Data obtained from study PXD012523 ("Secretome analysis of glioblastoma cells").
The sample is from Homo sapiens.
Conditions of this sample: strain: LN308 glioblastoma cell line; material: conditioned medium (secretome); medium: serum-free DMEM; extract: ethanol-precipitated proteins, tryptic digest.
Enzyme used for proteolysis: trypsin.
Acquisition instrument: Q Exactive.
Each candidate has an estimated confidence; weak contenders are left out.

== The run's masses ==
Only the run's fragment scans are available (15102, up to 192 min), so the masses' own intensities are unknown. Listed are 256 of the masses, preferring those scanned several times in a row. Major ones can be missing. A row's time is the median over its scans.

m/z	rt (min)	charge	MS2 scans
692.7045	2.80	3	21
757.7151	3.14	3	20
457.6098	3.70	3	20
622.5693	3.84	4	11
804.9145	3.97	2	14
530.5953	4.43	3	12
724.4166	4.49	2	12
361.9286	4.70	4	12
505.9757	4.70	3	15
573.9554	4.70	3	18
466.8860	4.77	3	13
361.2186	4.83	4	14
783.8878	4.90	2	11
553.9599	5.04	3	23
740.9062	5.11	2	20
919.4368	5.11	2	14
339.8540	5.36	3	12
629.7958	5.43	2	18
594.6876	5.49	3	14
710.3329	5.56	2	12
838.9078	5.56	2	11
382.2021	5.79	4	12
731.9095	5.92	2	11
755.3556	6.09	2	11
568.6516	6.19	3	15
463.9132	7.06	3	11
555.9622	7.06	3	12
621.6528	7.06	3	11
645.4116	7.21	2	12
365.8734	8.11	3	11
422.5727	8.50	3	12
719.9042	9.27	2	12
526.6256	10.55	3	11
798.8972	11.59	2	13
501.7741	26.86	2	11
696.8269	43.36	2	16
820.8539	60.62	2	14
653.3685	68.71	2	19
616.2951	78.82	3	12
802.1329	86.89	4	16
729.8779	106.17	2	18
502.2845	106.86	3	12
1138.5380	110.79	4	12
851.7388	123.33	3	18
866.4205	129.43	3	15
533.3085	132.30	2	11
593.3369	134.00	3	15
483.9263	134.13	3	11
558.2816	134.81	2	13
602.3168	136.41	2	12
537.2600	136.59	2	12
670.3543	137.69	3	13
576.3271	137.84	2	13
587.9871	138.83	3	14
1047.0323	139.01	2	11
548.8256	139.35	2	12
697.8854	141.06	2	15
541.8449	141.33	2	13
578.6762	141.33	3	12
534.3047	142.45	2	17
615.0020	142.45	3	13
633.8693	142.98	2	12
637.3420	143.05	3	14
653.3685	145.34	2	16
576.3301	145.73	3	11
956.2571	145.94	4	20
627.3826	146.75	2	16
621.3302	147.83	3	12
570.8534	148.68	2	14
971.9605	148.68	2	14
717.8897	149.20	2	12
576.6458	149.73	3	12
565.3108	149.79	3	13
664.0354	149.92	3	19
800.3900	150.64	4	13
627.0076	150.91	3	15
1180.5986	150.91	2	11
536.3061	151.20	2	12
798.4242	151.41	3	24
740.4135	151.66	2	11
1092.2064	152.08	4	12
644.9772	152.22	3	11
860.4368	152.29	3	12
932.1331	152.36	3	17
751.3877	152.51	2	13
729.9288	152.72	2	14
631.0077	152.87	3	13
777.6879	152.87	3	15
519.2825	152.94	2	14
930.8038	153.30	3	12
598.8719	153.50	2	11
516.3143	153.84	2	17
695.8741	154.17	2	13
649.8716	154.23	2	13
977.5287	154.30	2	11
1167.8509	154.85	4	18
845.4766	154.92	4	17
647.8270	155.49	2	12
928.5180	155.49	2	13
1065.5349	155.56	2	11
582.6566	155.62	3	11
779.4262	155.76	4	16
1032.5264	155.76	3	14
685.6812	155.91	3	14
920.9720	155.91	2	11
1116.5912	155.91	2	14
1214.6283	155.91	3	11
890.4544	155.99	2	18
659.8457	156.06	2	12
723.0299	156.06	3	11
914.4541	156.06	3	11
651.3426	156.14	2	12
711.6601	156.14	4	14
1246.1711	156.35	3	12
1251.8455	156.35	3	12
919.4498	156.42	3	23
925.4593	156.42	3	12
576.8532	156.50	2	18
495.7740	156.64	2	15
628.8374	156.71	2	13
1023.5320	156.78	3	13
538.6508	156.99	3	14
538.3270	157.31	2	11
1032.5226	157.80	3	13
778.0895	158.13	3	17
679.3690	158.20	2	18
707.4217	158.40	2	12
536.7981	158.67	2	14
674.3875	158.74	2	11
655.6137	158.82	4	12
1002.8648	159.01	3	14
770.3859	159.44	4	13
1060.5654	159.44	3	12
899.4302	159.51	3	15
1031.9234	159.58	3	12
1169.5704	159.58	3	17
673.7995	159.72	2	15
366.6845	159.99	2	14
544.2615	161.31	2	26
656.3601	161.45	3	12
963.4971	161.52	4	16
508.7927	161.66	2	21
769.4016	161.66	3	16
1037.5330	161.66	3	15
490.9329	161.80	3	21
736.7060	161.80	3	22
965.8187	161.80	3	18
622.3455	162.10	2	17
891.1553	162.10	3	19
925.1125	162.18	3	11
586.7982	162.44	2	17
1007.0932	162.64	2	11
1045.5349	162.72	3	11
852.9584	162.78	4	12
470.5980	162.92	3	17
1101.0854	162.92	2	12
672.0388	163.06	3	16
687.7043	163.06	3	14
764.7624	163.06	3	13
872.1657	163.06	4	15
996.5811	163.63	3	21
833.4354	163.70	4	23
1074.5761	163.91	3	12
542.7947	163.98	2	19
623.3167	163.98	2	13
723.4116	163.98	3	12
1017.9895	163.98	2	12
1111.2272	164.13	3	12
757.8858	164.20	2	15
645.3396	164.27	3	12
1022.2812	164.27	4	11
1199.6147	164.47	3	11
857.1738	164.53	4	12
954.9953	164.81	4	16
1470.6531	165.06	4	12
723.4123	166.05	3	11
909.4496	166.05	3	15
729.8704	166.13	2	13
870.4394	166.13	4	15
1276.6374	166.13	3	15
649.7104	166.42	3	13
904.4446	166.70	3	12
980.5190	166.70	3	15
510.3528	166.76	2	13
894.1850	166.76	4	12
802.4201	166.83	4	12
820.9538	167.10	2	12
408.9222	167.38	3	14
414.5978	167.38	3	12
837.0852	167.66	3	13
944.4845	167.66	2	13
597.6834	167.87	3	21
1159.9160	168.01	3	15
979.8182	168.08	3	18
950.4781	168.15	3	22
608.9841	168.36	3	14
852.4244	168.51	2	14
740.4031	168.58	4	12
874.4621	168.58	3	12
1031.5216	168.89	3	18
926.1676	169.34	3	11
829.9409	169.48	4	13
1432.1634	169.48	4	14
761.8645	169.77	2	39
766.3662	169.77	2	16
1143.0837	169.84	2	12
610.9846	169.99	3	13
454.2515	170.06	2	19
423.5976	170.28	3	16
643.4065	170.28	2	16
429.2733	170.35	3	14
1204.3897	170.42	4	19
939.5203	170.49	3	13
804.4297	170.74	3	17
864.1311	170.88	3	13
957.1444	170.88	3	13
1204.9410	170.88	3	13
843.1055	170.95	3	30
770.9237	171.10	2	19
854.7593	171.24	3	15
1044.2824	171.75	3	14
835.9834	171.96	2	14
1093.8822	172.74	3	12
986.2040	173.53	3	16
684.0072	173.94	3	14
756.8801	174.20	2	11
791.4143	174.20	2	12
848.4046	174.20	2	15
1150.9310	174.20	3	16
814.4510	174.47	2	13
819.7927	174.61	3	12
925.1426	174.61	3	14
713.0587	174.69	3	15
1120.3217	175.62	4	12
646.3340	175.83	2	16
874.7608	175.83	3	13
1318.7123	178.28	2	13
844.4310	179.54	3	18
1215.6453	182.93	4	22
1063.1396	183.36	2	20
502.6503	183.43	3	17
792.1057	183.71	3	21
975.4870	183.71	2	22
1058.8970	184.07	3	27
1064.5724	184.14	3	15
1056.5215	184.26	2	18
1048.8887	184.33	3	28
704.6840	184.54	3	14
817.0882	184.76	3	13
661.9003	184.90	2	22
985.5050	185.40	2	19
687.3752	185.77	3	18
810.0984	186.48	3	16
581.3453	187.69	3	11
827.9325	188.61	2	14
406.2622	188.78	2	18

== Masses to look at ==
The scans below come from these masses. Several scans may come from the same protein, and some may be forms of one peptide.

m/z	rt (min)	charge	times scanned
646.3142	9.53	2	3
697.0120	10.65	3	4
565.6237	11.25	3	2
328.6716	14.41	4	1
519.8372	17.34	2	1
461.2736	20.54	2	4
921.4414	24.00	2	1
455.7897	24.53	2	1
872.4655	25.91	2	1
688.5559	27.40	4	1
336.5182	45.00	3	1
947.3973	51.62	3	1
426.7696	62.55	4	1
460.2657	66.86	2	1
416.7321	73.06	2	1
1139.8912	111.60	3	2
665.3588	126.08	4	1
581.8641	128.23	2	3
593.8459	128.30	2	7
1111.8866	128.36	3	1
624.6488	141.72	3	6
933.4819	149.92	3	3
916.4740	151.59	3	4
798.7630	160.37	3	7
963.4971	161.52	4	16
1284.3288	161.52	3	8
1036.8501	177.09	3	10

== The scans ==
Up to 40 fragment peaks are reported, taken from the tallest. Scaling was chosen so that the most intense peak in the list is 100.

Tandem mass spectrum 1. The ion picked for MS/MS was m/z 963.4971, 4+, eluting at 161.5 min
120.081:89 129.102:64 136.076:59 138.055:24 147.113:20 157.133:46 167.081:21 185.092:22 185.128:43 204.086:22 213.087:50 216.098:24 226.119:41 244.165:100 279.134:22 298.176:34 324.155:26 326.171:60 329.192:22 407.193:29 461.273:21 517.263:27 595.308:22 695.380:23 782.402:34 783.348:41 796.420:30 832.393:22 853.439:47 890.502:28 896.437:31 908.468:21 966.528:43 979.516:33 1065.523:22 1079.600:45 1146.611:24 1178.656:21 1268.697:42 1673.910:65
Fragment annotation:
m/z 147.11: y1 +K
m/z 244.17: y2 +P
m/z 517.26: y5 +TGD
m/z 890.50: y8 +FLI
m/z 1146.61: y10 +QQ
m/z 185.13: b2 +AI
m/z 129.10: y1-H2O
m/z 966.53: b10-H2O
m/z 157.13: a2
m/z 461.27: int(ITVF)
m/z 120.08: immonium F
ID: AIVDTNGITVFGTRILDEEVFEGDIQQFLITGDPK
Est. probability: 60%

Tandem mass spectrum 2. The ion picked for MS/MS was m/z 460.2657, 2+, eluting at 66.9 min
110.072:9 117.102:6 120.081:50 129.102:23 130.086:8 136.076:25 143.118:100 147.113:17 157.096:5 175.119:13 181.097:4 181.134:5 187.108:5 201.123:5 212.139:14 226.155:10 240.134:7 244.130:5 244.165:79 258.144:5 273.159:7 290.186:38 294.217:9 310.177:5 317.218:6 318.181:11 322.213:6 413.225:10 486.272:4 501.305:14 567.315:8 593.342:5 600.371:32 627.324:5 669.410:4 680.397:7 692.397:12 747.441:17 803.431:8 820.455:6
Fragment annotation:
m/z 147.11: y1 +K
m/z 317.22: y3 +GL
m/z 692.40: y6 +DFL
m/z 820.46: y7 +Q
m/z 129.10: y1-H2O
m/z 130.09: y1-NH3
m/z 803.43: y7-NH3
m/z 120.08: immonium F
ID: VQDFLGLK
Est. probability: 90%
Runners-up: VQDFLGIK (10%)
These differ only by I and L, which have the same mass.

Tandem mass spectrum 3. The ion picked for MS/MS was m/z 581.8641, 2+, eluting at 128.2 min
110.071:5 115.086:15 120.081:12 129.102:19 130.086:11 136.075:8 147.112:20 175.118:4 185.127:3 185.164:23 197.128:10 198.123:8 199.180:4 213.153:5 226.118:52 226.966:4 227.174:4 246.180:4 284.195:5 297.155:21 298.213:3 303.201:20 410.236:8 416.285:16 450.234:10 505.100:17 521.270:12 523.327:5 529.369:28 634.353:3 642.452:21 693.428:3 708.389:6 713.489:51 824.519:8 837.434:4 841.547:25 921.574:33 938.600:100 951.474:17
Fragment annotation:
m/z 147.11: y1 +K
m/z 246.18: y2 +V
m/z 303.20: y3 +G
m/z 416.29: y4 +I
m/z 529.37: y5 +I
m/z 642.45: y6 +I
m/z 713.49: y7 +A
m/z 841.55: y8 +Q
m/z 938.60: y9 +P
m/z 450.23: b4
m/z 521.27: b5 +A
m/z 634.35: b6 +I
m/z 129.10: y1-H2O
m/z 130.09: y1-NH3
m/z 824.52: y8-NH3
m/z 921.57: y9-NH3
m/z 197.13: a2
m/z 185.13: int(AI)
m/z 198.12: int(PQ-CO)
m/z 199.18: int(II-CO)
m/z 226.12: int(PQ)
m/z 227.17: int(II)
m/z 284.20: int(IIG)
m/z 297.16: int(PQA)
m/z 298.21: int(AII)
m/z 410.24: int(LPQA)
ID: (-17.03)-QLPQAIIIGVK
Est. probability: 99%

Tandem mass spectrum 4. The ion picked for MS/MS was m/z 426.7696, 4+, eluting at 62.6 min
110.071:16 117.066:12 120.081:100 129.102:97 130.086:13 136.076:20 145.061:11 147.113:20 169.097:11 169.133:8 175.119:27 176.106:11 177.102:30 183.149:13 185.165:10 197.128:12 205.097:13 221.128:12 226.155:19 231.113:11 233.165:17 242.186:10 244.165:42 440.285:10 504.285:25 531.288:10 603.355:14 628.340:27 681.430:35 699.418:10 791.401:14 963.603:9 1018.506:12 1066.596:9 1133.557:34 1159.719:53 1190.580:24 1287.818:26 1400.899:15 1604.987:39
Fragment annotation:
m/z 147.11: y1 +K
m/z 244.17: y2 +P
m/z 681.43: y6
m/z 963.60: y9 +GPK
m/z 1159.72: y11 +PV
m/z 1287.82: y12 +K
m/z 1400.90: y13 +L
m/z 1604.99: y15 +GF
m/z 130.09: y1-NH3
m/z 226.16: y2-H2O
m/z 129.10: a2
m/z 169.13: int(PV-CO)
m/z 177.10: int(GF-CO)
m/z 197.13: int(PV)
m/z 205.10: int(GF)
m/z 242.19: int(LK)
m/z 120.08: immonium F
ID: VGFLKPVGPKPINLPK
Est. probability: 99%

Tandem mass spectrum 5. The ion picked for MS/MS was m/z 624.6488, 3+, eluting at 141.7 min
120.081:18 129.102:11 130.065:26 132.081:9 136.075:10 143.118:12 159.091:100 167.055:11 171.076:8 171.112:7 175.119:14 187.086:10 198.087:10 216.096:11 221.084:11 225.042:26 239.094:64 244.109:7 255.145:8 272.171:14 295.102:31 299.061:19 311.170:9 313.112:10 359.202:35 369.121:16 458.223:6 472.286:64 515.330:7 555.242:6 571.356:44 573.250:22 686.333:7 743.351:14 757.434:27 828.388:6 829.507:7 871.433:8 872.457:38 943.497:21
Fragment annotation:
m/z 175.12: y1 +R
m/z 272.17: y2 +P
m/z 359.20: y3 +S
m/z 472.29: y4 +L
m/z 571.36: y5 +V
m/z 757.43: y6 +W
m/z 872.46: y7 +D
m/z 943.50: y8 +A
m/z 216.10: b2 +(+57.02)-AS
m/z 458.22: b4 +LE
m/z 573.25: b5 +D
m/z 686.33: b6 +L
m/z 743.35: b7 +G
m/z 255.15: y2-NH3
m/z 198.09: b2-H2O
m/z 311.17: b3-H2O
m/z 555.24: b5-H2O
m/z 143.12: int(LG-CO)
m/z 171.11: int(LG)
m/z 244.11: int(GW)
m/z 159.09: immonium W
ID: (+57.02)-ASLEDLGWADWVLSPR
Est. probability: 70%

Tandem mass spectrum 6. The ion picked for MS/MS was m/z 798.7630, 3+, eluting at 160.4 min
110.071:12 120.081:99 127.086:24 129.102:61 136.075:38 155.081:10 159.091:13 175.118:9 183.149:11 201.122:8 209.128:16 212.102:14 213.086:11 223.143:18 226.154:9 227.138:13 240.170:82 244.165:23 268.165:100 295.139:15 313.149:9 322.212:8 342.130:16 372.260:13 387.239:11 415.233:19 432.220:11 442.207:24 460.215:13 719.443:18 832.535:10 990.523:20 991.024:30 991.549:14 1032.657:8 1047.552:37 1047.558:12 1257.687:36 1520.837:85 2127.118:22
Fragment annotation:
m/z 244.17: y2 +PK
m/z 372.26: y3 +K
m/z 719.44: y6 +FTV
m/z 832.54: y7 +L
m/z 1520.84: y13
m/z 990.52: y18++
m/z 2127.12: y19 +F
m/z 155.08: b1 +(+26.02)-Q
m/z 268.17: b2 +L
m/z 415.23: b3 +F
m/z 129.10: y1-H2O
m/z 226.15: y2-H2O
m/z 227.14: y2-NH3
m/z 127.09: a1
m/z 240.17: a2
m/z 387.24: a3
m/z 201.12: int(SI)
m/z 212.10: int(PGG)
m/z 313.15: int(PGGT)
m/z 342.13: int(PED)
m/z 460.22: int(PGGTF)
m/z 120.08: immonium F
m/z 991.02: y18++ 13C
ID: (+26.02)-QLFPGGTFPEDFSILFTVKPK
Est. probability: 40%

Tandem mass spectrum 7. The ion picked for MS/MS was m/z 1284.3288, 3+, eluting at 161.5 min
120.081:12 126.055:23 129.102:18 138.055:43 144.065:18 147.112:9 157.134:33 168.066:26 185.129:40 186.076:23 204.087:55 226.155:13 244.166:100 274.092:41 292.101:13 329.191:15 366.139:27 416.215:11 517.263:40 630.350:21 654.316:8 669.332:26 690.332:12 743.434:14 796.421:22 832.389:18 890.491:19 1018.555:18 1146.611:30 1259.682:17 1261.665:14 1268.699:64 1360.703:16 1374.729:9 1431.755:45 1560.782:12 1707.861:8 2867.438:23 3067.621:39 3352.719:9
Fragment annotation:
m/z 147.11: y1 +K
m/z 244.17: y2 +P
m/z 416.22: y4 +GD
m/z 517.26: y5 +T
m/z 630.35: y6 +I
m/z 743.43: y7 +L
m/z 890.49: y8 +F
m/z 1018.56: y9 +Q
m/z 1146.61: y10 +Q
m/z 1259.68: y11 +I
m/z 1374.73: y12 +D
m/z 1431.76: y13 +G
m/z 1560.78: y14 +E
m/z 1707.86: y15 +F
m/z 1360.70: y24++
m/z 2867.44: y25 +F
m/z 3067.62: y27 +TV
m/z 185.13: b2 +AI
m/z 129.10: y1-H2O
m/z 226.16: y2-H2O
m/z 654.32: b7-NH3
m/z 157.13: a2
m/z 120.08: immonium F
ID: AIVDTNGITVFGTRILDEEVFEGDIQQFLITGDPK
Est. probability: 99%

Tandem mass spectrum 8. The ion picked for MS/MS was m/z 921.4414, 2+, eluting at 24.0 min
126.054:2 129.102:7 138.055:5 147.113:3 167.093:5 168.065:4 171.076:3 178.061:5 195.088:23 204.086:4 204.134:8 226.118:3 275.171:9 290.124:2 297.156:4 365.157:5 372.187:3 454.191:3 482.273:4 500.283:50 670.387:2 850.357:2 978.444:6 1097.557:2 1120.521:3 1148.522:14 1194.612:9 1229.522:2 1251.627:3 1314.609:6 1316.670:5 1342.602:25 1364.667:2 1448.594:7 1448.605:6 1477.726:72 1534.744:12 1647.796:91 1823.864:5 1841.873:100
Fragment annotation:
m/z 147.11: y1 +K
m/z 204.13: y2 +G
m/z 275.17: y3 +A
m/z 500.28: y6 +PGA
m/z 670.39: y8 +GL
m/z 1097.56: y12
m/z 1194.61: y13 +P
m/z 1251.63: y14 +G
m/z 1364.67: y15 +P(+15.99)
m/z 1477.73: y16 +P(+15.99)
m/z 1534.74: y17 +G
m/z 1647.80: y18 +P(+15.99)
m/z 195.09: b2 +GH
m/z 365.16: b4 +P(+15.99)G
m/z 1229.52: b13
m/z 1342.60: b14 +L
m/z 129.10: y1-H2O
m/z 290.12: b3-H2O
m/z 167.09: a2
m/z 1314.61: a14
m/z 1841.87: parent
m/z 171.08: int(P(+15.99)G)
m/z 226.12: int(PGA)
m/z 297.16: int(PGAA)
m/z 454.19: int(P(+15.99)GP(+15.99)P(+15.99)G)
ID: GHP(+15.99)GP(+15.99)P(+15.99)GPP(+15.99)GEQGLPGAAGK
Est. probability: 75%

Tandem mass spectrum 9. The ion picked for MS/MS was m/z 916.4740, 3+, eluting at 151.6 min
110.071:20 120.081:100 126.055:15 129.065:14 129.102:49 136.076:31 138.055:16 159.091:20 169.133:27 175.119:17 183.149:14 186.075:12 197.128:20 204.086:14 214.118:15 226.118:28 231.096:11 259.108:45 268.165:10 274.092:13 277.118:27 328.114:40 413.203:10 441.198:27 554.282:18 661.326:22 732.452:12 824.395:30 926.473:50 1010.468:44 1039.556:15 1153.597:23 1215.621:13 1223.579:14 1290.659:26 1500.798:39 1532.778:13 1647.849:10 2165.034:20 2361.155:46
Fragment annotation:
m/z 175.12: y1 +R
m/z 661.33: y6
m/z 824.40: y7 +Y
m/z 1010.47: y8 +W
m/z 1223.58: y10 +NV
m/z 1532.78: y13 +PIV
m/z 328.11: b3 +(+26.02)-EGD
m/z 441.20: b4 +L
m/z 554.28: b5 +L
m/z 1215.62: b11
m/z 413.20: a4
m/z 120.08: immonium F
m/z 136.08: immonium Y
m/z 159.09: immonium W
ID: (+26.02)-EGDLLFTVAKDPIVNVWYSVNGER
Est. probability: 40%

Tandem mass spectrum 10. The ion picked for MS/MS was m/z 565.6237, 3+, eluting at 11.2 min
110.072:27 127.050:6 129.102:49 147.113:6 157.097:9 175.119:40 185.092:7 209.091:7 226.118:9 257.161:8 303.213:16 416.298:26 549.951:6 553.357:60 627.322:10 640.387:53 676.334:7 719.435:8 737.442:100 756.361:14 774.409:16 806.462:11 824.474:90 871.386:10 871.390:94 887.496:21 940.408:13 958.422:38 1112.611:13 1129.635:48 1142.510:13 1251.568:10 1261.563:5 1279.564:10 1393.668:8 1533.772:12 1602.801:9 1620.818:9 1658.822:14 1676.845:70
Fragment annotation:
m/z 175.12: y1 +R
m/z 303.21: y2 +K
m/z 416.30: y3 +I
m/z 553.36: y4 +H
m/z 640.39: y5 +S
m/z 737.44: y6 +P
m/z 824.47: y7 +S
m/z 627.32: b5
m/z 756.36: b6 +E
m/z 871.39: b7 +D
m/z 958.42: b8 +S
m/z 1142.51: b10 +PS
m/z 1279.56: b11 +H
m/z 719.44: y6-H2O
m/z 806.46: y7-H2O
m/z 940.41: b8-H2O
m/z 1261.56: b11-H2O
m/z 257.16: a2
m/z 1251.57: a11
m/z 157.10: int(SP-CO)
m/z 185.09: int(SP)
m/z 110.07: immonium H
ID: (+57.02)-NLRGEEDSPSHIKR
Est. probability: 65%

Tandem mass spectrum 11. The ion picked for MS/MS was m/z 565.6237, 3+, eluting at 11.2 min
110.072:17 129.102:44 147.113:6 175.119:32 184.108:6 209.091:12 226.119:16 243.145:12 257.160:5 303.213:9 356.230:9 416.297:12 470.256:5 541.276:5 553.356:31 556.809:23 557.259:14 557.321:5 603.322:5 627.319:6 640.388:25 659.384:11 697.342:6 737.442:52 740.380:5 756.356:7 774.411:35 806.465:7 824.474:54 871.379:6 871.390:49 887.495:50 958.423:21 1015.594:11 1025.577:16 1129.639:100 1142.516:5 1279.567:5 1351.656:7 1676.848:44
Fragment annotation:
m/z 175.12: y1 +R
m/z 303.21: y2 +K
m/z 416.30: y3 +I
m/z 553.36: y4 +H
m/z 640.39: y5 +S
m/z 737.44: y6 +P
m/z 824.47: y7 +S
m/z 470.26: y8++ +D
m/z 627.32: b5
m/z 756.36: b6 +E
m/z 871.39: b7 +D
m/z 958.42: b8 +S
m/z 1142.52: b10 +PS
m/z 1279.57: b11 +H
m/z 806.47: y7-H2O
m/z 697.34: y12-NH3++
m/z 257.16: a2
m/z 110.07: immonium H
ID: (+57.02)-NLRGEEDSPSHIKR
Est. probability: 65%

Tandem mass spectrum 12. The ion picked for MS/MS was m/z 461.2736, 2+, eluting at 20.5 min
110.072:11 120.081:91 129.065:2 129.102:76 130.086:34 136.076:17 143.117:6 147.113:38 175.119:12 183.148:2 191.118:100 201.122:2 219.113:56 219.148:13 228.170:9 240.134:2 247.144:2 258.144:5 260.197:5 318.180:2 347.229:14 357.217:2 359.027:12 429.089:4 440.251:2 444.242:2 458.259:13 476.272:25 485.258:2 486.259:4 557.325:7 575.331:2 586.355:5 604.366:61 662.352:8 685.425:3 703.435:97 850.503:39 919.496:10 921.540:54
Fragment annotation:
m/z 147.11: y1 +K
m/z 260.20: y2 +L
m/z 347.23: y3 +S
m/z 476.27: y4 +E
m/z 604.37: y5 +K
m/z 703.44: y6 +V
m/z 850.50: y7 +F
m/z 219.11: b2 +AF
m/z 318.18: b3 +V
m/z 662.35: b6 +KES
m/z 129.10: y1-H2O
m/z 130.09: y1-NH3
m/z 458.26: y4-H2O
m/z 586.36: y5-H2O
m/z 685.43: y6-H2O
m/z 191.12: a2
m/z 921.54: parent
m/z 201.12: int(SL)
m/z 219.15: int(FV-CO)
m/z 228.17: int(VK)
m/z 240.13: int(KE-H2O)
m/z 247.14: int(FV)
m/z 258.14: int(KE)
m/z 444.24: int(VKES)
m/z 120.08: immonium F
ID: AFVKESLK
Est. probability: 99%

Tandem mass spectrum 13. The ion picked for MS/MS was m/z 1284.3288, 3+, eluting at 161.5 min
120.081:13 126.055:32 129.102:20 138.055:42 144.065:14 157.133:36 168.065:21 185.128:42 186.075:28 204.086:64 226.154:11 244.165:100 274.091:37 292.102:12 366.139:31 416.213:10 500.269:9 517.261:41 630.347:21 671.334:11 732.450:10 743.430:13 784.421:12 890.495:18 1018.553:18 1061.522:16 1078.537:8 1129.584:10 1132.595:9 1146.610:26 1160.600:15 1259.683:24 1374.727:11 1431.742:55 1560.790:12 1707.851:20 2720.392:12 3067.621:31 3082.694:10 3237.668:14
Same precursor as scan 7 and at about the same time. The peaks in common include scan 7's y8, y9, y10, y11, y12, y13, y14 and y15.
Fragment annotation:
m/z 244.17: y2 +PK
m/z 416.21: y4 +GD
m/z 517.26: y5 +T
m/z 630.35: y6 +I
m/z 743.43: y7 +L
m/z 890.50: y8 +F
m/z 1018.55: y9 +Q
m/z 1146.61: y10 +Q
m/z 1259.68: y11 +I
m/z 1374.73: y12 +D
m/z 1431.74: y13 +G
m/z 1560.79: y14 +E
m/z 1707.85: y15 +F
m/z 2720.39: y24
m/z 3237.67: y29
m/z 185.13: b2 +AI
m/z 500.27: b5 +VDT
m/z 671.33: b7 +NG
m/z 784.42: b8 +I
m/z 129.10: y1-H2O
m/z 226.15: y2-H2O
m/z 1129.58: y10-NH3
m/z 157.13: a2
m/z 120.08: immonium F
ID: AIVDTNGITVFGTRILDEEVFEGDIQQFLITGDPK
Est. probability: 99%

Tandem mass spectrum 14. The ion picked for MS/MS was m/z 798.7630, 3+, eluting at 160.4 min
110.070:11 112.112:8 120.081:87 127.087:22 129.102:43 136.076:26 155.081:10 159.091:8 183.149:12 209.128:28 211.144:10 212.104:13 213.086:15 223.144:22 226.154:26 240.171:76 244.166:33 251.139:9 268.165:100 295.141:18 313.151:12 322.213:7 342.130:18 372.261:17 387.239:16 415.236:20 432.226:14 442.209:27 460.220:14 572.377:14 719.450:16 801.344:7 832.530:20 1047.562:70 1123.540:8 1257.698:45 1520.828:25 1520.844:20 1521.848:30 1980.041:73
Fragment annotation:
m/z 244.17: y2 +PK
m/z 372.26: y3 +K
m/z 572.38: y5 +TV
m/z 719.45: y6 +F
m/z 832.53: y7 +L
m/z 1520.84: y13
m/z 1980.04: y18
m/z 155.08: b1 +(+26.02)-Q
m/z 268.17: b2 +L
m/z 415.24: b3 +F
m/z 129.10: y1-H2O
m/z 226.15: y2-H2O
m/z 251.14: b2-NH3
m/z 127.09: a1
m/z 240.17: a2
m/z 387.24: a3
m/z 212.10: int(PGG)
m/z 313.15: int(PGGT)
m/z 342.13: int(PED)
m/z 460.22: int(PGGTF)
m/z 120.08: immonium F
m/z 1521.85: y13 13C
ID: (+26.02)-QLFPGGTFPEDFSILFTVKPK
Est. probability: 40%

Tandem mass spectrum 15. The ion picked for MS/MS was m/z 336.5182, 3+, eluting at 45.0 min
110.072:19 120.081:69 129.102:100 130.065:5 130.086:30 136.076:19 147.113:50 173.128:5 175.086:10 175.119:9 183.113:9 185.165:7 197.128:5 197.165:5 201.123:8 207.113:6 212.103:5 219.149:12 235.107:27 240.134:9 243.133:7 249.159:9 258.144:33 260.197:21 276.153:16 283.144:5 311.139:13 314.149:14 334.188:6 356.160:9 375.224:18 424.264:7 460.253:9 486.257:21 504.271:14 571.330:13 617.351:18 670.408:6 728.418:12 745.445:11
Fragment annotation:
m/z 147.11: y1 +K
m/z 276.15: y2 +E
m/z 375.22: y3 +V
m/z 504.27: y4 +E
m/z 617.35: y5 +L
m/z 745.45: y6 +K
m/z 129.10: y1-H2O
m/z 130.09: y1-NH3
m/z 258.14: y2-H2O
m/z 486.26: y4-H2O
m/z 728.42: y6-NH3
m/z 235.11: a2
m/z 243.13: int(LE)
m/z 120.08: immonium F
ID: DFKLEVEK
Est. probability: 99%

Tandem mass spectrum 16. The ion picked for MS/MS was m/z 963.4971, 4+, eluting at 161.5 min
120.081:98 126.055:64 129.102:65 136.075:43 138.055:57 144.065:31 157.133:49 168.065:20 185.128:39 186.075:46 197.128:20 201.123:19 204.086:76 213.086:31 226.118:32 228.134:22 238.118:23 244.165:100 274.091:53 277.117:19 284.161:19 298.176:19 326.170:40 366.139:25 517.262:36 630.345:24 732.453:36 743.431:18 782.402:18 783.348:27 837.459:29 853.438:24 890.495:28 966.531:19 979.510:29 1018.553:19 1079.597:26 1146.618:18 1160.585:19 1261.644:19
The same neutral mass as scan 7, in a different charge state and at about the same time. The peaks in common include that scan's b2, y2, y5, y6, y7, y8, y9 and y10.
Fragment annotation:
m/z 244.17: y2 +PK
m/z 517.26: y5 +TGD
m/z 630.35: y6 +I
m/z 743.43: y7 +L
m/z 890.50: y8 +F
m/z 1018.55: y9 +Q
m/z 1146.62: y10 +Q
m/z 185.13: b2 +AI
m/z 129.10: y1-H2O
m/z 966.53: b10-H2O
m/z 157.13: a2
m/z 120.08: immonium F
ID: AIVDTNGITVFGTRILDEEVFEGDIQQFLITGDPK
Est. probability: 60%

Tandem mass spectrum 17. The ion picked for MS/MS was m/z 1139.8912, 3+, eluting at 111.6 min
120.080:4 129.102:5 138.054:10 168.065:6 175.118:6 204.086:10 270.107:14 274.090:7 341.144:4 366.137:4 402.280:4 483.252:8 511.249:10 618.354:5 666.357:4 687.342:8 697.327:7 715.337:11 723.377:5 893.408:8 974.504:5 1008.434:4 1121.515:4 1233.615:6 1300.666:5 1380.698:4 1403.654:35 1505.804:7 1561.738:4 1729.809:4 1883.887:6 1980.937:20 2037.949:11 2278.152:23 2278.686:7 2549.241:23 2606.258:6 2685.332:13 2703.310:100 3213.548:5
Fragment annotation:
m/z 175.12: y1 +R
m/z 402.28: y3 +VK
m/z 618.35: y5 +TD
m/z 893.41: y7 +C(+57.02)D
m/z 1008.43: y8 +D
m/z 1121.52: y9 +I
m/z 1403.65: y12 +PGQ
m/z 1729.81: y16
m/z 1883.89: y18 +PG
m/z 1980.94: y19 +P
m/z 2037.95: y20 +G
m/z 2549.24: y25
m/z 2606.26: y26 +G
m/z 2703.31: y27 +P
m/z 3213.55: y33
m/z 715.34: b8
m/z 1380.70: b15
m/z 697.33: b8-H2O
m/z 687.34: a8
m/z 270.11: int(PGD)
m/z 341.14: int(PGDA)
m/z 511.25: int(PGQID)
m/z 120.08: immonium F
ID: GFPGDAGLPGPPGFLGPPGPAGTPGQIDC(+57.02)DTDVKR
Est. probability: 90%

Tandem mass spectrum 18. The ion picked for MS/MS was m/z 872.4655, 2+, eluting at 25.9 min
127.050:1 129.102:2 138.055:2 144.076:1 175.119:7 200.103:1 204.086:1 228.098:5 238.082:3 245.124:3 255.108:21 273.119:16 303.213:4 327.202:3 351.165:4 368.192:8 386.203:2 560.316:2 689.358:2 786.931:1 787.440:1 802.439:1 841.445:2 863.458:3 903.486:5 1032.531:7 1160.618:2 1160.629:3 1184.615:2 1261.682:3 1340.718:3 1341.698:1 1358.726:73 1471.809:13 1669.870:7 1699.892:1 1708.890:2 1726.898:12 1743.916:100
Fragment annotation:
m/z 175.12: y1 +R
m/z 303.21: y2 +K
m/z 560.32: y4 +QE
m/z 689.36: y5 +E
m/z 802.44: y6 +I
m/z 903.49: y7 +T
m/z 1032.53: y8 +E
m/z 1160.63: y9 +K
m/z 1261.68: y10 +T
m/z 1358.73: y11 +P
m/z 1471.81: y12 +L
m/z 786.93: y13++ +T
m/z 273.12: b2 +(+57.02)-NT
m/z 386.20: b3 +L
m/z 841.45: b7
m/z 1184.62: b10 +TIE
m/z 1340.72: y11-H2O
m/z 1341.70: y11-NH3
m/z 255.11: b2-H2O
m/z 368.19: b3-H2O
m/z 144.08: a1
m/z 245.12: a2
m/z 863.46: parent-H2O++
m/z 1743.92: parent
m/z 327.20: int(PTK)
ID: (+57.02)-NTLPTKETIEQEKR
Est. probability: 90%

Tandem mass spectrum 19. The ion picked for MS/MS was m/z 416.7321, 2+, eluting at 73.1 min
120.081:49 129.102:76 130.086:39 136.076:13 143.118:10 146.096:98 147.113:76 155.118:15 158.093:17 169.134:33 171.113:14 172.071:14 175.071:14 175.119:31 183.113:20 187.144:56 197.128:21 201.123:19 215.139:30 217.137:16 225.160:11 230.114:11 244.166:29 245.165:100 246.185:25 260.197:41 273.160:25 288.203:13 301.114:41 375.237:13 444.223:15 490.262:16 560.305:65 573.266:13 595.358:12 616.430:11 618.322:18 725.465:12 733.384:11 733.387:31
Fragment annotation:
m/z 147.11: y1 +K
m/z 260.20: y2 +I
m/z 560.31: y5 +GNE
m/z 273.16: b2 +(+26.02)-VF
m/z 444.22: b4 +GN
m/z 573.27: b5 +E
m/z 129.10: y1-H2O
m/z 130.09: y1-NH3
m/z 245.17: a2
m/z 301.11: int(GNE)
m/z 120.08: immonium F
ID: (+26.02)-VFGNEIK
Est. probability: 50%

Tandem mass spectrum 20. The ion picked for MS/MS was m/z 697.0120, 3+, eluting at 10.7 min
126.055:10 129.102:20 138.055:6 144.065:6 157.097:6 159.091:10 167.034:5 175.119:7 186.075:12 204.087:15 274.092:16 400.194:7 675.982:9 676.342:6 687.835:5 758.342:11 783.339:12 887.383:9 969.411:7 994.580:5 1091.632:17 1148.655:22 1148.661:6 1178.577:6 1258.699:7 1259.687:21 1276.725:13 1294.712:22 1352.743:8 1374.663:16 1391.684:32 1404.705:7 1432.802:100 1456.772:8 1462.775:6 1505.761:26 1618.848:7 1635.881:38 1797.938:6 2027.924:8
Fragment annotation: none
ID: no reliable match

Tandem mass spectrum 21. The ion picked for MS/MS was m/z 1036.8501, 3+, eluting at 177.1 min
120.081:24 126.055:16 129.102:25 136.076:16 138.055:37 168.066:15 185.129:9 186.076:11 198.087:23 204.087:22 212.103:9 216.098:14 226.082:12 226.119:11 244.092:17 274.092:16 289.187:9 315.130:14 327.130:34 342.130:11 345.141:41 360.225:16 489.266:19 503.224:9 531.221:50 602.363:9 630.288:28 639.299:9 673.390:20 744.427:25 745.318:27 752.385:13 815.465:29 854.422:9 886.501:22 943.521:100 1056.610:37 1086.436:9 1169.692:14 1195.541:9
Fragment annotation: none
ID: no peptide assigned

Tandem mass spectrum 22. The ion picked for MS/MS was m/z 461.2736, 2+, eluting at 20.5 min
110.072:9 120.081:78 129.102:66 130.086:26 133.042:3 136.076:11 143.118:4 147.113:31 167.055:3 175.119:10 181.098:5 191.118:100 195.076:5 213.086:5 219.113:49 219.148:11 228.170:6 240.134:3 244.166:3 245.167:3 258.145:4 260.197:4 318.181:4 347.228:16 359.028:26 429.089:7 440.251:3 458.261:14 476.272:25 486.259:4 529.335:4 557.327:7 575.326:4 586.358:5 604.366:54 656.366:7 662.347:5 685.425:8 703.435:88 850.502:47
Same precursor as scan 12 and at about the same time. Recurring here: that scan's b6, y1, y2, y3, y4, y5, y6 and y7.
Fragment annotation:
m/z 147.11: y1 +K
m/z 260.20: y2 +L
m/z 347.23: y3 +S
m/z 476.27: y4 +E
m/z 604.37: y5 +K
m/z 703.44: y6 +V
m/z 850.50: y7 +F
m/z 219.11: b2 +AF
m/z 318.18: b3 +V
m/z 662.35: b6 +KES
m/z 129.10: y1-H2O
m/z 130.09: y1-NH3
m/z 458.26: y4-H2O
m/z 586.36: y5-H2O
m/z 685.43: y6-H2O
m/z 191.12: a2
m/z 228.17: int(VK)
m/z 240.13: int(KE-H2O)
m/z 258.15: int(KE)
m/z 120.08: immonium F
ID: AFVKESLK
Est. probability: 99%

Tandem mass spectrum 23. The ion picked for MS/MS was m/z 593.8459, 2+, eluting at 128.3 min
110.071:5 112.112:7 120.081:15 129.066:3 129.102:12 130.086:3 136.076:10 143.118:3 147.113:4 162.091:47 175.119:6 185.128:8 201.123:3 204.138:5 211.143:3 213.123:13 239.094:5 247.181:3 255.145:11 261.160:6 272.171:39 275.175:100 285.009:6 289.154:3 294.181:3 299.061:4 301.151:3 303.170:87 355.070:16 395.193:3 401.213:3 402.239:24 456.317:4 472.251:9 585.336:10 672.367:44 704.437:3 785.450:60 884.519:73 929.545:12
Fragment annotation:
m/z 175.12: y1 +R
m/z 272.17: y2 +P
m/z 401.21: y3 +E
m/z 472.25: y4 +A
m/z 585.34: y5 +L
m/z 672.37: y6 +S
m/z 785.45: y7 +I
m/z 884.52: y8 +V
m/z 303.17: b2 +(+26.02)-IY
m/z 402.24: b3 +V
m/z 255.15: y2-NH3
m/z 112.11: a1
m/z 275.18: a2
m/z 185.13: int(LA)
m/z 201.12: int(IS)
m/z 136.08: immonium Y
ID: (+26.02)-IYVISLAEPR
Est. probability: 80%

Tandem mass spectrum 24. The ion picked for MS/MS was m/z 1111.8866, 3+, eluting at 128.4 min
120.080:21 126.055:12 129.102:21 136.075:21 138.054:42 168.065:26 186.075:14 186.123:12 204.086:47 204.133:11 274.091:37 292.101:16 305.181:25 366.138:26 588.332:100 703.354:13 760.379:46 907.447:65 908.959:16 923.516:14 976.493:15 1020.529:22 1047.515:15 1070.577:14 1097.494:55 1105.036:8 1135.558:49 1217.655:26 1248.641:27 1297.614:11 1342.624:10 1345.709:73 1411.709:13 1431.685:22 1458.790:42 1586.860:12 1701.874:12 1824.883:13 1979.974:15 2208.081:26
Fragment annotation:
m/z 1097.49: y9
m/z 1297.61: y11 +TV
m/z 1342.62: b11
m/z 1824.88: b16
m/z 120.08: immonium F
m/z 136.08: immonium Y
ID: (+57.02)-M(+15.99)KEIAEAYLGYPVTNAVITVPAYFNDSQR
Est. probability: 25%
Runners-up: M(+15.99)K(+57.02)EIAEAYLGYPVTNAVITVPAYFNDSQR (5%)
Positional isomers that this scan does not fully resolve.

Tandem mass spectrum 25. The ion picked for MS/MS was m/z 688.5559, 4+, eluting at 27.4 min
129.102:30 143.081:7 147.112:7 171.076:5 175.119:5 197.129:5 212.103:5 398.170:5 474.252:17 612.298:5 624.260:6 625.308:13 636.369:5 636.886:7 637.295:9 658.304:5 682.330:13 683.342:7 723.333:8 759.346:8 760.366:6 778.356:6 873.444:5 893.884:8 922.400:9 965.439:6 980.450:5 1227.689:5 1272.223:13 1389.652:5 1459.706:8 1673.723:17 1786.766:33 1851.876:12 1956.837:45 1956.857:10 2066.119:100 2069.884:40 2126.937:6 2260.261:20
Fragment annotation:
m/z 175.12: y1 +R
m/z 637.30: y12++
m/z 1673.72: y16
m/z 1786.77: y17 +P(+15.99)
m/z 893.88: y17++
m/z 922.40: y18++ +G
m/z 1956.84: y19 +P(+15.99)
m/z 2069.88: y20 +P(+15.99)
m/z 2126.94: y21 +G
m/z 625.31: b6
m/z 682.33: b7 +G
m/z 965.44: b10 +P(+15.99)P(+15.99)G
m/z 778.36: b8-NH3
ID: GERGPQGP(+15.99)P(+15.99)GP(+15.99)P(+15.99)GDDGMRGEDGEIGPR
Est. probability: 30%
Runners-up: GERGPQGP(+15.99)P(+15.99)GPP(+15.99)GDDGM(+15.99)RGEDGEIGPR (5%)
Positional isomers that this scan does not fully resolve.

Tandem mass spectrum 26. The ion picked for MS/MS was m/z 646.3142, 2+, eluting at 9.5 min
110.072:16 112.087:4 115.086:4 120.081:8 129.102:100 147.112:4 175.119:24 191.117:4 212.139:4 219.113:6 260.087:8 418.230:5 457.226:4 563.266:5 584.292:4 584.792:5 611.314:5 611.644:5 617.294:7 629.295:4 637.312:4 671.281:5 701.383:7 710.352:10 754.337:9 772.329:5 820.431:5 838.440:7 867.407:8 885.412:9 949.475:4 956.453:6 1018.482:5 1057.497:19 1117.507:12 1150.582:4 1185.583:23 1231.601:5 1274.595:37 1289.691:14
Fragment annotation:
m/z 175.12: y1 +R
m/z 563.27: y4 +QME
m/z 1117.51: b8
m/z 637.31: parent-H2O++
m/z 112.09: immonium R-NH3
ID: KWREEQMER
Est. probability: 90%

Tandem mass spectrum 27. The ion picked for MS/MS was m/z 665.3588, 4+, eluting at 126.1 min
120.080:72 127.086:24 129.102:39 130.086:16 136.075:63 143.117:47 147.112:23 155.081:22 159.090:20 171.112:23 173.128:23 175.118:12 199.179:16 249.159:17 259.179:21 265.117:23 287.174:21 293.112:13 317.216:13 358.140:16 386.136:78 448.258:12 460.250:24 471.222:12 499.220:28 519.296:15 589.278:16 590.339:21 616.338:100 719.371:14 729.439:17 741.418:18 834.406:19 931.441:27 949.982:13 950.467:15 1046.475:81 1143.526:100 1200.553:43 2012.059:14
Fragment annotation:
m/z 175.12: y1 +R
m/z 460.25: y4 +EVG
m/z 616.34: y6 +GV
m/z 949.98: y17++
m/z 2012.06: y18 +L
m/z 171.11: b2 +GI
m/z 741.42: b7-H2O
m/z 143.12: a2
m/z 120.08: immonium F
m/z 136.08: immonium Y
ID: GIQSFLLSIYNEHGIQQIGVEVGR with an M+1 precursor
Est. probability: 90%

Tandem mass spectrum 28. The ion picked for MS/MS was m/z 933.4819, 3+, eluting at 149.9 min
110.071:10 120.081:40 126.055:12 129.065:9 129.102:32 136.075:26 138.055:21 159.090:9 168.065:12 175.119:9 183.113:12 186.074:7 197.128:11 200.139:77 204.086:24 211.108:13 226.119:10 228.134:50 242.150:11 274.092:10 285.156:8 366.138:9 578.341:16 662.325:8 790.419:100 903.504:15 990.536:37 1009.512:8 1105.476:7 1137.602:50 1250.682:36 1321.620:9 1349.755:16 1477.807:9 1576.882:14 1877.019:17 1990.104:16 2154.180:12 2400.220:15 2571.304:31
Fragment annotation:
m/z 578.34: y4
m/z 790.42: y6 +PD
m/z 903.50: y7 +I
m/z 990.54: y8 +S
m/z 1137.60: y9 +F
m/z 1250.68: y10 +L
m/z 1349.76: y11 +V
m/z 1477.81: y12 +Q
m/z 1576.88: y13 +V
m/z 1877.02: y16 +NSV
m/z 1990.10: y17 +L
m/z 2400.22: y20 +SC(+57.02)Y
m/z 2571.30: y22 +GN
m/z 228.13: b2 +NL
m/z 285.16: b3 +G
m/z 1321.62: b12
m/z 129.10: y1-H2O
m/z 211.11: b2-NH3
m/z 1105.48: b10-H2O
m/z 200.14: a2
m/z 120.08: immonium F
m/z 136.08: immonium Y
ID: NLGNSC(+57.02)YLNSVVQVLFSIPDFQRK
Est. probability: 99%

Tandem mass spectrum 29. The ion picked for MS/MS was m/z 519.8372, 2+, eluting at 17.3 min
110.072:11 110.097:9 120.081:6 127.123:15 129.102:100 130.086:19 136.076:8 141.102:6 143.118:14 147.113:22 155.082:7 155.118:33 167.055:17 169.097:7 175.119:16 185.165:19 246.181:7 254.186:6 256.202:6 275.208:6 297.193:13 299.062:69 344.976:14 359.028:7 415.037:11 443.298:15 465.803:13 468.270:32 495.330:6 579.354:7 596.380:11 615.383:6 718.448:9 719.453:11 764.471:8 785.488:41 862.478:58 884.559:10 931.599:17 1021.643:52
Fragment annotation:
m/z 147.11: y1 +K
m/z 275.21: y2 +K
m/z 443.30: y4 +PA
m/z 615.38: y6 +AT
m/z 785.49: y8 +AV
m/z 884.56: y9 +V
m/z 155.12: b1 +(+26.02)-K
m/z 254.19: b2 +V
m/z 495.33: b5 +AVA
m/z 596.38: b6 +T
m/z 764.47: b8 +PA
m/z 129.10: y1-H2O
m/z 130.09: y1-NH3
m/z 579.35: b6-NH3
m/z 127.12: a1
m/z 297.19: int(PAK)
ID: (+26.02)-KVAVATPAKK
Est. probability: 90%

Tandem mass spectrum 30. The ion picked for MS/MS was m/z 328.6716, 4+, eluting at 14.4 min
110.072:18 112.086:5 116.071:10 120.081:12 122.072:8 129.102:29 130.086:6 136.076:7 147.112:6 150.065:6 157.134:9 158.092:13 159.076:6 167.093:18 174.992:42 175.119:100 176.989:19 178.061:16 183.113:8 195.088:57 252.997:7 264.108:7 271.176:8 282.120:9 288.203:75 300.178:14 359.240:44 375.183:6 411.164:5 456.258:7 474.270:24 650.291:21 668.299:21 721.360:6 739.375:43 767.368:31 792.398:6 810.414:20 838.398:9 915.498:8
Fragment annotation:
m/z 175.12: y1 +R
m/z 288.20: y2 +I
m/z 359.24: y3 +A
m/z 474.27: y4 +D
m/z 195.09: b2 +GH
m/z 282.12: b3 +S
m/z 411.16: b4 +E
m/z 668.30: b6 +KE
m/z 767.37: b7 +V
m/z 838.40: b8 +A
m/z 158.09: y1-NH3
m/z 271.18: y2-NH3
m/z 456.26: y4-H2O
m/z 264.11: b3-H2O
m/z 650.29: b6-H2O
m/z 375.18: b7-H2O++
m/z 167.09: a2
m/z 739.38: a7
m/z 810.41: a8
m/z 110.07: immonium H
m/z 112.09: immonium R-NH3
ID: GHSEKEVADAIR
Est. probability: 99%

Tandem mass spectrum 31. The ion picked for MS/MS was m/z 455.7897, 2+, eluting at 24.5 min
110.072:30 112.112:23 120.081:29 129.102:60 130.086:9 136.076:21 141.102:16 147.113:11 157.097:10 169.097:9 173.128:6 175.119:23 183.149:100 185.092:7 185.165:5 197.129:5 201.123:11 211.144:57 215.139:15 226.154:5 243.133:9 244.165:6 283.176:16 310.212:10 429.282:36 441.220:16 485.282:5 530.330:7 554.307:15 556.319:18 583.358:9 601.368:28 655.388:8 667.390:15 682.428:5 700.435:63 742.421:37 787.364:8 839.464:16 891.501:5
Fragment annotation:
m/z 147.11: y1 +K
m/z 429.28: y4 +PGK
m/z 530.33: y5 +T
m/z 601.37: y6 +A
m/z 700.44: y7 +V
m/z 211.14: b2 +(+26.02)-AL
m/z 310.21: b3 +V
m/z 129.10: y1-H2O
m/z 130.09: y1-NH3
m/z 583.36: y6-H2O
m/z 682.43: y7-H2O
m/z 183.15: a2
m/z 283.18: int(PGK)
ID: (+26.02)-ALVATPGKK
Est. probability: 85%

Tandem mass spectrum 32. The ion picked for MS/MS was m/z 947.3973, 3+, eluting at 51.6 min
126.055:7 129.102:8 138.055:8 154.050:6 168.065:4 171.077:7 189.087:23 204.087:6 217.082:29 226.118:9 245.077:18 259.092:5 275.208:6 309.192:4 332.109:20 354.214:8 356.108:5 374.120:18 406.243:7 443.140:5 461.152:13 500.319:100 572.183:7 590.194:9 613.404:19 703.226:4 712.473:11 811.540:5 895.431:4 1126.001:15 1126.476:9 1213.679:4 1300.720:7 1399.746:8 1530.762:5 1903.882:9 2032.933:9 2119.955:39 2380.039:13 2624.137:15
Fragment annotation:
m/z 275.21: y2 +KK
m/z 500.32: y4 +PQ
m/z 613.40: y5 +I
m/z 712.47: y6 +V
m/z 811.54: y7 +V
m/z 1213.68: y11
m/z 1300.72: y12 +S
m/z 1530.76: y14 +DD
m/z 1903.88: y17 +DEE
m/z 2032.93: y18 +E
m/z 2119.96: y19 +S
m/z 1126.00: y20++ +M
m/z 2380.04: y21 +E
m/z 217.08: b2 +SE
m/z 332.11: b3 +D
m/z 461.15: b4 +E
m/z 590.19: b5 +E
m/z 129.10: y1-H2O
m/z 443.14: b4-H2O
m/z 572.18: b5-H2O
m/z 703.23: b6-H2O
m/z 189.09: a2
m/z 226.12: int(PQ)
m/z 245.08: int(ED)
m/z 259.09: int(EE)
m/z 354.21: int(PQK)
m/z 356.11: int(EDE-H2O)
m/z 374.12: int(EDE)
ID: SEDEEMSEDEEDDSSGEEVVIPQKK
Est. probability: 99%

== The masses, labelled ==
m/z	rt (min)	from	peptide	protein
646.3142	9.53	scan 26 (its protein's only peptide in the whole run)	KWREEQMER	CLTA (rests on one peptide)
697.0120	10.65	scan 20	no label	-
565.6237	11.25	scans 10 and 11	(+57.02)-NLRGEEDSPSHIKR (uncertain)	STC1, if the peptide is right
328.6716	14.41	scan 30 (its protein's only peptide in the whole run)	GHSEKEVADAIR	SDF4 (rests on one peptide)
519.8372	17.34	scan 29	(+26.02)-KVAVATPAKK	NCL
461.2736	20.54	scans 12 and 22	AFVKESLK	STC1
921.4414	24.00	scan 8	GHP(+15.99)GP(+15.99)P(+15.99)GPP(+15.99)GEQGLPGAAGK (uncertain)	COL11A1, if the peptide is right
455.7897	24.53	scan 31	(+26.02)-ALVATPGKK	NCL
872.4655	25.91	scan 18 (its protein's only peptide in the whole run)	(+57.02)-NTLPTKETIEQEKR	TMSB10 (rests on one peptide)
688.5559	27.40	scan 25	GERGPQGP(+15.99)P(+15.99)GP(+15.99)P(+15.99)GDDGMRGEDGEIGPR (only a guess)	COL11A1, if the peptide is right
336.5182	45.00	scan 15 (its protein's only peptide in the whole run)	DFKLEVEK	FILIP1L (rests on one peptide)
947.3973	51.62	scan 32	SEDEEMSEDEEDDSSGEEVVIPQKK	NCL
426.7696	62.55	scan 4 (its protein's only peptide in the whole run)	VGFLKPVGPKPINLPK	FYB1 (rests on one peptide)
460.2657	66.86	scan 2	VQDFLGLK	HS3ST3A1 (or a close relative)
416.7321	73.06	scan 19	(+26.02)-VFGNEIK (only a guess)	NCL, if the peptide is right
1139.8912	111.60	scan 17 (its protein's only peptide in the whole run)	GFPGDAGLPGPPGFLGPPGPAGTPGQIDC(+57.02)DTDVKR	COL4A2 (rests on one peptide)
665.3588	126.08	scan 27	GIQSFLLSIYNEHGIQQIGVEVGR with an M+1 precursor	COL11A1
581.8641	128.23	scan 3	(-17.03)-QLPQAIIIGVK	HS3ST3A1 (or a close relative)
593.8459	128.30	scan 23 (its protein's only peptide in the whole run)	(+26.02)-IYVISLAEPR (uncertain)	DARS1, if the peptide is right (rests on one peptide)
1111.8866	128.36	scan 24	(+57.02)-M(+15.99)KEIAEAYLGYPVTNAVITVPAYFNDSQR (only a guess)	HSPA1A, if the peptide is right
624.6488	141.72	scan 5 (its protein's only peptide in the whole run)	(+57.02)-ASLEDLGWADWVLSPR (uncertain)	GDF15, if the peptide is right (rests on one peptide)
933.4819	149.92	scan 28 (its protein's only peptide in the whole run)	NLGNSC(+57.02)YLNSVVQVLFSIPDFQRK	USP5 (rests on one peptide)
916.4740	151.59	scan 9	(+26.02)-EGDLLFTVAKDPIVNVWYSVNGER (only a guess)	EIF3I, if the peptide is right
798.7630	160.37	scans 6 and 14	(+26.02)-QLFPGGTFPEDFSILFTVKPK (only a guess)	COL11A1, if the peptide is right
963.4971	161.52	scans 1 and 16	AIVDTNGITVFGTRILDEEVFEGDIQQFLITGDPK (uncertain)	COL11A1, if the peptide is right
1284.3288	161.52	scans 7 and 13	AIVDTNGITVFGTRILDEEVFEGDIQQFLITGDPK	COL11A1
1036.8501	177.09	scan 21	no label	-

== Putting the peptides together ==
- Scans 2 and 3: 2 peptides of Heparan sulfate glucosamine 3-O-sulfotransferase 3A1 (HS3ST3A1, Q9Y663). These scans cover residues 151-161 and 326-333 of its 406 residues. Each could also come from a close relative.
- Scans 7, 13 and 27: 2 peptides of Collagen alpha-1(XI) chain (COL11A1, P12107). These scans cover residues 110-133 and 196-230 of its 1806 residues. Scans 1, 6, 8, 14, 16 and 25 may belong here too.
- Scans 29, 31 and 32: 3 peptides of Nucleolin (NCL, P19338). These scans cover residues 28-52, 71-80 and 117-125 of its 710 residues. Scan 19 may belong here too.